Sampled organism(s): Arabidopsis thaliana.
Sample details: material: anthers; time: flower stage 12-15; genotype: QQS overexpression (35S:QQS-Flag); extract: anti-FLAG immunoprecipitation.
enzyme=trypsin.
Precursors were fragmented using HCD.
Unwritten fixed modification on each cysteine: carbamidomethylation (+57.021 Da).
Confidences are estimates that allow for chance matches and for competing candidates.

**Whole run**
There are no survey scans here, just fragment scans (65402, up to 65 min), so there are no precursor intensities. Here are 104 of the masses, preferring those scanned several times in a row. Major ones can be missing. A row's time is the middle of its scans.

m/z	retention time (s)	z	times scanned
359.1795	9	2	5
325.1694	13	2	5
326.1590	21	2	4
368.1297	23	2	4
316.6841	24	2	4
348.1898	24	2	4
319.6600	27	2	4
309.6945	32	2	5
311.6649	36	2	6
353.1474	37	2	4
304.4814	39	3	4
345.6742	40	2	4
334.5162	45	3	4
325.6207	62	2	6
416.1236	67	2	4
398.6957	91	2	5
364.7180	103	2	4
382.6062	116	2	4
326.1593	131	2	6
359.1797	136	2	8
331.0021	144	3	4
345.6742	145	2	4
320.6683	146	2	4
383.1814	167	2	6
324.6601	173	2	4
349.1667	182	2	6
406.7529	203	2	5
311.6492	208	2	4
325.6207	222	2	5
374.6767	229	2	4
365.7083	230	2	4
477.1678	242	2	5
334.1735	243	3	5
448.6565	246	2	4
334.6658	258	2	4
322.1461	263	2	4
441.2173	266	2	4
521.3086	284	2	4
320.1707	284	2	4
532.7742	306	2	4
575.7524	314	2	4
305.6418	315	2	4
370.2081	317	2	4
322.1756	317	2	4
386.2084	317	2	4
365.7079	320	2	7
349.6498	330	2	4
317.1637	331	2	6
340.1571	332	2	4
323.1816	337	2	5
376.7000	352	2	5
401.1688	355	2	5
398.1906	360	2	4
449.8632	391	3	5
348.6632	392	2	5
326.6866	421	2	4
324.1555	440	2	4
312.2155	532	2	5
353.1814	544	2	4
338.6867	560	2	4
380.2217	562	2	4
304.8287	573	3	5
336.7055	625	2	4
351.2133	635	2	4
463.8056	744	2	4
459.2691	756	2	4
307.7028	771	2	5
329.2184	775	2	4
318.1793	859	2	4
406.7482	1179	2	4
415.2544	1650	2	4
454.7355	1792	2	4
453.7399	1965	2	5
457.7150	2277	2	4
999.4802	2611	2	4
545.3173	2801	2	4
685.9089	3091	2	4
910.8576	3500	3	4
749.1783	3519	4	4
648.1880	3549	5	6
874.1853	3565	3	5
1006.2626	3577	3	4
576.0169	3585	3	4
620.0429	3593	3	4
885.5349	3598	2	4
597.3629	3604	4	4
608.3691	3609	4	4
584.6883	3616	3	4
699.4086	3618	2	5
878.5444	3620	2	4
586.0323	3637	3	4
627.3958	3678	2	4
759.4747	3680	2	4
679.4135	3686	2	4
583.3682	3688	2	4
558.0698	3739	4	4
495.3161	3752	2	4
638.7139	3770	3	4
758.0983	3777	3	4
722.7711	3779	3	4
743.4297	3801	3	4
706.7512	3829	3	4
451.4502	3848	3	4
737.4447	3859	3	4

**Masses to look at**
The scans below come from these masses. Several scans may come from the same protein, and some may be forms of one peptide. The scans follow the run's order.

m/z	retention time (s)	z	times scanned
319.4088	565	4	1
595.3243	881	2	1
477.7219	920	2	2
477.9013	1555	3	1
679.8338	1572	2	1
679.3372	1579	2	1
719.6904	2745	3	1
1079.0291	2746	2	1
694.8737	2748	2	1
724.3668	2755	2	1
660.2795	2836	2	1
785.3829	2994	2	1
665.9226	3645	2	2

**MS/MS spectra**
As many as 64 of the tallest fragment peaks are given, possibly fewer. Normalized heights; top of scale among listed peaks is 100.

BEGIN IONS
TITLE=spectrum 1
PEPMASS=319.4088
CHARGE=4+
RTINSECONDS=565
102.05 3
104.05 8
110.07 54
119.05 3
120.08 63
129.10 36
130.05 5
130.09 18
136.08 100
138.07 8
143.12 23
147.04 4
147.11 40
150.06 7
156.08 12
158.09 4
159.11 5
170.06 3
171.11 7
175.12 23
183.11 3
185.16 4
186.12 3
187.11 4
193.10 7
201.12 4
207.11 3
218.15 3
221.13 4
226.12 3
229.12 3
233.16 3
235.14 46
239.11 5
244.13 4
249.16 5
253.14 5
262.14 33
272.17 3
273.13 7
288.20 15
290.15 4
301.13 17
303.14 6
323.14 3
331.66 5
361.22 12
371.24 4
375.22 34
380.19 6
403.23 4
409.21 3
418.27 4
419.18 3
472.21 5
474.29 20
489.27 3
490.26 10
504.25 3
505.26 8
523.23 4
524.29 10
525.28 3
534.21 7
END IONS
Peak labels: y1 at 175.12; y2 at 290.15; y3 at 419.18; y4 at 534.21; y5^2 at 331.66; b2 at 239.11; y1-NH3 at 158.09; y5-NH3^2 at 323.14; E immonium at 102.05; H immonium at 110.07; F immonium at 120.08
Interpretation: THFGGLKDEDR (99%)
Source protein: NADH dehydrogenase [ubiquinone] flavoprotein 1, mitochondrial (At5g08530, Q9FNN5)

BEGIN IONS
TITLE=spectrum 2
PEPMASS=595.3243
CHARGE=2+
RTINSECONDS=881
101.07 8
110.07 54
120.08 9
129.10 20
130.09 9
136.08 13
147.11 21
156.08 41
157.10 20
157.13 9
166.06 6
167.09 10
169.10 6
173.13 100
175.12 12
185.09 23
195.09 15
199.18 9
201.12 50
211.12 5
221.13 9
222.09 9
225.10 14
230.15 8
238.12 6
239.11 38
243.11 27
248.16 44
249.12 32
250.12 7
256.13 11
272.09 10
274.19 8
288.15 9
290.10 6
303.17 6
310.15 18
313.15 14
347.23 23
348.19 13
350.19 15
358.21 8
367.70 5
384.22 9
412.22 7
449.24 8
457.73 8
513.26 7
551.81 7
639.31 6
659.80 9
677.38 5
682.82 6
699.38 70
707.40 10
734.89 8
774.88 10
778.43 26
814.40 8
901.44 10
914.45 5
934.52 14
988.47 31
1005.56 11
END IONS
Peak labels: y1 at 147.11; y2 at 248.16; y7 at 707.40; y8 at 778.43; y10 at 934.52; y11 at 1005.56; y12^2 at 551.81; b2 at 185.09; b3 at 256.13; b4 at 313.15; b5 at 412.22; y1-H2O at 129.10; y1-NH3 at 130.09; y2-H2O at 230.15; y3-NH3 at 288.15; b3-H2O at 238.12; a2 at 157.10; a5 at 384.22
Interpretation: SPAGVAITSTGTK (99%)
Source protein: Mitochondrial outer membrane protein porin 1 (VDAC1, Q9SRH5)

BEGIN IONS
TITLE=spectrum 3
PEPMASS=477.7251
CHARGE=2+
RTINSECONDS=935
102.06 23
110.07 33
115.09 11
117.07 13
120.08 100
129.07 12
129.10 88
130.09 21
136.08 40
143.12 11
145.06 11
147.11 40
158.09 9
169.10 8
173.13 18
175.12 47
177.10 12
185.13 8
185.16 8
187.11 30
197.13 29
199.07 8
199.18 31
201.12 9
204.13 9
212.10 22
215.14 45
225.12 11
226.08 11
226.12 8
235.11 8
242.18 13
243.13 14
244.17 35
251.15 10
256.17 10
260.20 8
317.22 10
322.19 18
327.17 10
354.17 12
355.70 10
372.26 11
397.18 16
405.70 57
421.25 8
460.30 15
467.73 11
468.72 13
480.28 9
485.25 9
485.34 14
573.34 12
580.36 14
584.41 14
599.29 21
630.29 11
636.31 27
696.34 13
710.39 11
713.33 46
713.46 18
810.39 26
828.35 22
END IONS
Peak labels: y1 at 175.12; y2 at 322.19; y3 at 485.25; y4 at 599.29; y5 at 713.33; y6 at 810.39; y6^2 at 405.70; b2 at 145.06; y1-NH3 at 158.09; y6-NH3^2 at 397.18; a2 at 117.07; p-H2O^2 at 468.72; F immonium at 120.08; Y immonium at 136.08
Interpretation: GSPNNYFR (99%)
Source protein: Protein SPIRAL1-like 3 (SP1L3, Q9S7P8)

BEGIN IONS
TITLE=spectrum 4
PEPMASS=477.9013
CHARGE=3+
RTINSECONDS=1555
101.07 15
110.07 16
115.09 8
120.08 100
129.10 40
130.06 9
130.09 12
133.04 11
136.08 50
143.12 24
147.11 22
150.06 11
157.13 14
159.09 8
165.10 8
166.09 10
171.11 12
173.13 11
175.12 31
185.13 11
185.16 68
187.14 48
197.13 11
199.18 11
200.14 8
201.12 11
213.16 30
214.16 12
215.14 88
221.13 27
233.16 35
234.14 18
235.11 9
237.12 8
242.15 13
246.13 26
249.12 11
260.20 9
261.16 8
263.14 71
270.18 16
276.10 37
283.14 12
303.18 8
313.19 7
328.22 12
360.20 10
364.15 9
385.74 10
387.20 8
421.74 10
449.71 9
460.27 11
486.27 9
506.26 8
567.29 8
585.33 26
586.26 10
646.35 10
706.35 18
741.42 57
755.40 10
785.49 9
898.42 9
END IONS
Peak labels: y2 at 276.10; y8 at 898.42; y8^2 at 449.71; y9^2 at 506.26; b2 at 261.16; a2 at 233.16; H immonium at 110.07; F immonium at 120.08; C(cam) immonium at 133.04
Interpretation: LFCISGHVNKPC (40%)
Source protein: NADH dehydrogenase [ubiquinone] flavoprotein 1, mitochondrial (At5g08530, Q9FNN5), if the peptide is right

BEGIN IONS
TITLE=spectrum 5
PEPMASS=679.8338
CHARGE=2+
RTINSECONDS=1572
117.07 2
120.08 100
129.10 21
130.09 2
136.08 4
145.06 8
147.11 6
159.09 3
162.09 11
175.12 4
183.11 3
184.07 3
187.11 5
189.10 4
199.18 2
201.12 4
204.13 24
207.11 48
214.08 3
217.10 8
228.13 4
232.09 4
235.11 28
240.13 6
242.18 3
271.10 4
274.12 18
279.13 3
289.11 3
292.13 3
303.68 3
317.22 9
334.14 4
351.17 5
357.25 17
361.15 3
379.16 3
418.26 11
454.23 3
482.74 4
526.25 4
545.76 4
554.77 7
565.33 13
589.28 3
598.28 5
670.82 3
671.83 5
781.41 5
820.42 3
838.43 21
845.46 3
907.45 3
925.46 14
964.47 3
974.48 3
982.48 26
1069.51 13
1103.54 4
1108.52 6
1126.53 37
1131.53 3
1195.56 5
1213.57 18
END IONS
Peak labels: y1 at 147.11; y3 at 357.25; y10 at 1131.53; b2 at 228.13; y1-H2O at 129.10; y1-NH3 at 130.09; y2-H2O at 242.18; p-H2O^2 at 670.82
Interpretation: LNDENADMVPLK (90%)
Source protein: Aspartic proteinase A3 (APA3, Q9XEC4)

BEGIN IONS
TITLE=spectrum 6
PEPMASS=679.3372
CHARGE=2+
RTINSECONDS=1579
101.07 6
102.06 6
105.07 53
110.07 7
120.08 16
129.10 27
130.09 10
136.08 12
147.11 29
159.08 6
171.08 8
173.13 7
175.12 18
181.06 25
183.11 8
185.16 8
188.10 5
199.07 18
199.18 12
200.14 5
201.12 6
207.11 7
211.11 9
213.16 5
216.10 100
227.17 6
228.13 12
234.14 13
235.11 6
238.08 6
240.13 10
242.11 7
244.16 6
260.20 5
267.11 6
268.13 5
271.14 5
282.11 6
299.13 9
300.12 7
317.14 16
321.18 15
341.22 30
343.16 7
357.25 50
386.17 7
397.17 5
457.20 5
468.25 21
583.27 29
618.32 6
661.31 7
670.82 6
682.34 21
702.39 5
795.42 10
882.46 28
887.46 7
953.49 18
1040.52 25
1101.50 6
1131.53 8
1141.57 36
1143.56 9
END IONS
Peak labels: y1 at 147.11; y2 at 260.20; y3 at 357.25; y6 at 702.39; y8 at 887.46; b2 at 228.13; y1-H2O at 129.10; y1-NH3 at 130.09; b2-NH3 at 211.11; a2 at 200.14; E immonium at 102.06
Interpretation: LNNENADMVPLK (90%)
Source protein: a variant or close relative of Aspartic proteinase A3 (APA3, Q9XEC4)
Probable co-eluting peptide: SQTSASLVDFSSK/2 at m/z 678.84, with b2 at 216.10; y2 at 234.14; b3 at 317.14; y3 at 321.18; y4 at 468.25; y5 at 583.27; y6 at 682.34; y7 at 795.42; y8 at 882.46; y9 at 953.49; y10 at 1040.52; y11 at 1141.57

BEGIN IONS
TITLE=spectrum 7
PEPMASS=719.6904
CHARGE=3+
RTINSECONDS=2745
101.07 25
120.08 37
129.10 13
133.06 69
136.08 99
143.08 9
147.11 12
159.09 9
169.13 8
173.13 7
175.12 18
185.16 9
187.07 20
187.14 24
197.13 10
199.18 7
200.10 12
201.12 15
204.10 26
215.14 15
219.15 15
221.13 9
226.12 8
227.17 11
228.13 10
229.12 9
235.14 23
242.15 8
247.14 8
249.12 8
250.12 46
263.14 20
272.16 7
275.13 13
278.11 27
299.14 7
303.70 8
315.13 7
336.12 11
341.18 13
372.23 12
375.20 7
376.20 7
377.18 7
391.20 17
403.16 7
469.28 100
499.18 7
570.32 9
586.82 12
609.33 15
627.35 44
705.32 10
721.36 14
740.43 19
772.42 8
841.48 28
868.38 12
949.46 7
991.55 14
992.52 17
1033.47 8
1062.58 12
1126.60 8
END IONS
Peak labels: y1 at 147.11; y3 at 372.23; y4 at 469.28; y4^2 at 235.14; y5 at 570.32; y6 at 627.35; y7 at 740.43; y8 at 841.48; y11 at 1126.60; b2 at 278.11; b3 at 391.20; b6 at 705.32; b7 at 868.38; y1-H2O at 129.10; y6-H2O at 609.33; a2 at 250.12; internal DA at 187.07; internal IT-CO at 187.14; internal IT-H2O at 197.13; internal AQ at 200.10; internal LD-CO at 201.12; internal IT at 215.14; internal PQ at 226.12; internal LD at 229.12; internal DAQ at 315.13; internal YGD at 336.12; internal YYGD at 499.18; Q immonium at 101.07; Y immonium at 136.08
Interpretation: NYLDAQYYGDITIGTPPQK (99%)
Source protein: Aspartic proteinase A3 (APA3, Q9XEC4)

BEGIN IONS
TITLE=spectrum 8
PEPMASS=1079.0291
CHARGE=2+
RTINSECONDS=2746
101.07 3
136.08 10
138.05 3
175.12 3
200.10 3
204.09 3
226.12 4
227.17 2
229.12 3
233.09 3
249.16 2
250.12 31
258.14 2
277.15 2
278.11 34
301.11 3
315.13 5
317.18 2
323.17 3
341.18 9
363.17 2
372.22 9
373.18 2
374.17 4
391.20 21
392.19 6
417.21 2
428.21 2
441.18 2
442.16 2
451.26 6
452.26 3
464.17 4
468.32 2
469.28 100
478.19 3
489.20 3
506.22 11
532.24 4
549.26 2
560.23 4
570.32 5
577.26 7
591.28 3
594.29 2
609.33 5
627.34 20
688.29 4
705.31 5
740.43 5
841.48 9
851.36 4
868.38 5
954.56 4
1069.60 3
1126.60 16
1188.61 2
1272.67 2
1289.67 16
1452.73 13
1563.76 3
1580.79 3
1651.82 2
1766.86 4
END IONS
The same neutral mass as scan 7, in a different charge state and at about the same time. Shared peaks include scan 7's b7, y3, y4, y5, y6, y7, y8 and y11.
Peak labels: y3 at 372.22; y4 at 469.28; y5 at 570.32; y6 at 627.34; y7 at 740.43; y8 at 841.48; y9 at 954.56; y10 at 1069.60; y11 at 1126.60; y12 at 1289.67; y13 at 1452.73; y14 at 1580.79; y15 at 1651.82; y16 at 1766.86; b2 at 278.11; b3 at 391.20; b4 at 506.22; b5 at 577.26; b6 at 705.31; b7 at 868.38; y2-NH3 at 258.14; y4-H2O at 451.26; y6-H2O at 609.33; y14-NH3 at 1563.76; b3-H2O at 373.18; b3-NH3 at 374.17; b4-NH3 at 489.20; b5-NH3 at 560.23; b6-NH3 at 688.29; b7-NH3 at 851.36; a2 at 250.12; a5 at 549.26; internal AQ at 200.10; internal PQ at 226.12; internal LD at 229.12; internal YL-CO at 249.16; internal YL at 277.15; internal DAQ at 315.13; internal PPQ at 323.17; internal AQY at 363.17; internal LDAQ at 428.21; internal DAQY at 478.19; Q immonium at 101.07; Y immonium at 136.08
Interpretation: NYLDAQYYGDITIGTPPQK (99%)
Source protein: Aspartic proteinase A3 (APA3, Q9XEC4)

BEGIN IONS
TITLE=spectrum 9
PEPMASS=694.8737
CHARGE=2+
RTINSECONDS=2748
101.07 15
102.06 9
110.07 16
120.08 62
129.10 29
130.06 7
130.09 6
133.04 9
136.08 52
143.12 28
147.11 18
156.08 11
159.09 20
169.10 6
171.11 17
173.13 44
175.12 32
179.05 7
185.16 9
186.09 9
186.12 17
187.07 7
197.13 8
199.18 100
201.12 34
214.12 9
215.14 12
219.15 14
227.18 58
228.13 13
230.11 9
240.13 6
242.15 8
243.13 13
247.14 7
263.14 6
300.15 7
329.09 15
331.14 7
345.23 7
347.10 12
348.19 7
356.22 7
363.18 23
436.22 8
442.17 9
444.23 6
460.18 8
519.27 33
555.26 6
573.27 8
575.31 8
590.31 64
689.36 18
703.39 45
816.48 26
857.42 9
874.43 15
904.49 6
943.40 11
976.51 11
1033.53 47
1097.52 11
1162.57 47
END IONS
Peak labels: y1 at 175.12; y3 at 363.18; y5 at 519.27; y6 at 590.31; y7 at 703.39; y8 at 816.48; y9 at 976.51; y10 at 1033.53; y11 at 1162.57; b2 at 227.18; b3 at 356.22; b5 at 573.27; b5-H2O at 555.26; a2 at 199.18; internal EG at 187.07; internal GVG at 214.12; internal LE-CO at 215.14; internal AGV at 228.13; internal IAG at 242.15; internal LE at 243.13; internal LEG at 300.15; internal EGC-H2O at 329.09; internal GCL at 331.14; internal EGC at 347.10; internal GCLI at 444.23; E immonium at 102.06; C(cam) immonium at 133.04
Interpretation: LLEGCLIAGVGMR (99%)
Source protein: NADH dehydrogenase [ubiquinone] flavoprotein 1, mitochondrial (At5g08530, Q9FNN5)

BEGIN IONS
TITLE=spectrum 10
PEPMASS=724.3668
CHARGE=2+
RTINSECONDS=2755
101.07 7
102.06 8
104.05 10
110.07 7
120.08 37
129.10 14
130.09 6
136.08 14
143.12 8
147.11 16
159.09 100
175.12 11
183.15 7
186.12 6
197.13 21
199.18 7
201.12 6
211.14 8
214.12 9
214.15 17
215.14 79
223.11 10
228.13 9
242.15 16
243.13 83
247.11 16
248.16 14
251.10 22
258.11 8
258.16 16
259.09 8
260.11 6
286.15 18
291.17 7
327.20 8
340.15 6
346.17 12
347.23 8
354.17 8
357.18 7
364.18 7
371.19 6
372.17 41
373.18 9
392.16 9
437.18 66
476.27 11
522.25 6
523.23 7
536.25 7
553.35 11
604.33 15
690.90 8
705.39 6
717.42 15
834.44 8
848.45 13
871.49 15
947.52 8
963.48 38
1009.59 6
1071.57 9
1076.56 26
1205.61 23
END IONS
Peak labels: y1 at 147.11; y2 at 248.16; y3 at 347.23; y4 at 476.27; y5 at 604.33; y6 at 717.42; y7 at 848.45; y8 at 963.48; y9 at 1076.56; y10 at 1205.61; b2 at 243.13; b3 at 372.17; y1-H2O at 129.10; y1-NH3 at 130.09; b3-H2O at 354.17; a2 at 215.14; internal QEV at 357.18; Q immonium at 101.07; E immonium at 102.06; M immonium at 104.05
Interpretation: LEEIDMLQEVTK (90%)
Source protein: NADH dehydrogenase [ubiquinone] flavoprotein 1, mitochondrial (At5g08530, Q9FNN5)

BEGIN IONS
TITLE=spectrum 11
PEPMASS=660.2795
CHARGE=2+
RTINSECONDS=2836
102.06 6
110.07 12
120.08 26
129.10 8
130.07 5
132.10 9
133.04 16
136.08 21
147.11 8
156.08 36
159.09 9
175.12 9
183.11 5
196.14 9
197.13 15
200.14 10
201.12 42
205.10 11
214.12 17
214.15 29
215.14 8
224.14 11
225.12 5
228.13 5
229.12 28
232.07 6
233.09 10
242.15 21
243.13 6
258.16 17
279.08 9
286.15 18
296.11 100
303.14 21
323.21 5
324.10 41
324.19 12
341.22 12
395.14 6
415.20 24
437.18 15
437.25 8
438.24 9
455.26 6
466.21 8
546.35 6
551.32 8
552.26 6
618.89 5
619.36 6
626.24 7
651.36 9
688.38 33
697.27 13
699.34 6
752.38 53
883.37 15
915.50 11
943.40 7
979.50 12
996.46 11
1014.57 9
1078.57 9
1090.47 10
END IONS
Peak labels: y1 at 156.08; y2 at 303.14; y3 at 466.21; y4 at 626.24; y5 at 697.27; y7 at 883.37; y8 at 996.46; b2 at 324.10; b3 at 437.18; a1 at 133.04; a2 at 296.11; internal ACY at 395.14; H immonium at 110.07; F immonium at 120.08; Y immonium at 136.08
Interpretation: CYLSVACYFH (99%)
Source protein: Aspartic proteinase A3 (APA3, Q9XEC4)

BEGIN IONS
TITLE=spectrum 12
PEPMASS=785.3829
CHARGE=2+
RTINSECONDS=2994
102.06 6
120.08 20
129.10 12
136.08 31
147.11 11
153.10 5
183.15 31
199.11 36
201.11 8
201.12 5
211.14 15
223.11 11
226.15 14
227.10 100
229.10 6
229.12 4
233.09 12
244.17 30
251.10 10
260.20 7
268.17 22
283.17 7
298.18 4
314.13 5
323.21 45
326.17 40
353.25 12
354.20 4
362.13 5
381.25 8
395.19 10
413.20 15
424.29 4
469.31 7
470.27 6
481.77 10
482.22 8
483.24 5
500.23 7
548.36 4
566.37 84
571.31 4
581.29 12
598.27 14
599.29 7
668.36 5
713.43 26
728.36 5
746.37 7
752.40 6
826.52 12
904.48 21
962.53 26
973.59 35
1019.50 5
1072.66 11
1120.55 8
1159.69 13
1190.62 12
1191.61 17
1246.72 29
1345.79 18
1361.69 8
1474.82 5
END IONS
Peak labels: y6 at 752.40; y8 at 962.53; y8^2 at 481.77; y10 at 1190.62; b2 at 251.10; b2-H2O at 233.09; b3-H2O at 362.13; a2 at 223.11; E immonium at 102.06; F immonium at 120.08; Y immonium at 136.08
Interpretation: YSEPMPLSTELFR (90%)
Source protein: Uncharacterized methyltransferase At1g78140, chloroplastic (At1g78140, Q8LBV4)

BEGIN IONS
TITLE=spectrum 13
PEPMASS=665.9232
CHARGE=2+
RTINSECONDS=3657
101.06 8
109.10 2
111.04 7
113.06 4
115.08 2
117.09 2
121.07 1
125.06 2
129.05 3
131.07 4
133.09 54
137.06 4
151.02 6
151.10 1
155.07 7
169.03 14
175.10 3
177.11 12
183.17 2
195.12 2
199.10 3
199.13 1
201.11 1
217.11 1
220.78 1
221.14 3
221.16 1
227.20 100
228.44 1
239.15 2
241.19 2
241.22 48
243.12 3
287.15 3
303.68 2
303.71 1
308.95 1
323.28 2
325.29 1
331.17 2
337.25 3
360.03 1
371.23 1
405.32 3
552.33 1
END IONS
Peak labels: -
Interpretation: not identified

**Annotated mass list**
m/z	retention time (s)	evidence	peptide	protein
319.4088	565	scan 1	THFGGLKDEDR	At5g08530
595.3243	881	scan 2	SPAGVAITSTGTK	VDAC1
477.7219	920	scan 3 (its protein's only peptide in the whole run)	GSPNNYFR	SP1L3 (rests on one peptide)
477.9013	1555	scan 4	LFCISGHVNKPC (only a guess)	At5g08530, if the peptide is right
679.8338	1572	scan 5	LNDENADMVPLK	APA3
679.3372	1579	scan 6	LNNENADMVPLK	a variant or close relative of APA3
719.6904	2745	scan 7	NYLDAQYYGDITIGTPPQK	APA3
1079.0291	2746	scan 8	NYLDAQYYGDITIGTPPQK	APA3
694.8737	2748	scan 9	LLEGCLIAGVGMR	At5g08530
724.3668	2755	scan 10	LEEIDMLQEVTK	At5g08530
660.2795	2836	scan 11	CYLSVACYFH	APA3
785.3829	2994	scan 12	YSEPMPLSTELFR	At1g78140
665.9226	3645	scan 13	unassigned	-

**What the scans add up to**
- Scans 1, 9 and 10: 3 peptides of NADH dehydrogenase [ubiquinone] flavoprotein 1, mitochondrial (At5g08530, Q9FNN5). These scans cover residues 53-63, 161-173 and 429-440 of its 486 residues. Scan 4 may belong here too.
- Scans 5, 6, 7, 8 and 11: 4 peptides of Aspartic proteinase A3 (APA3, Q9XEC4) or of its close relatives.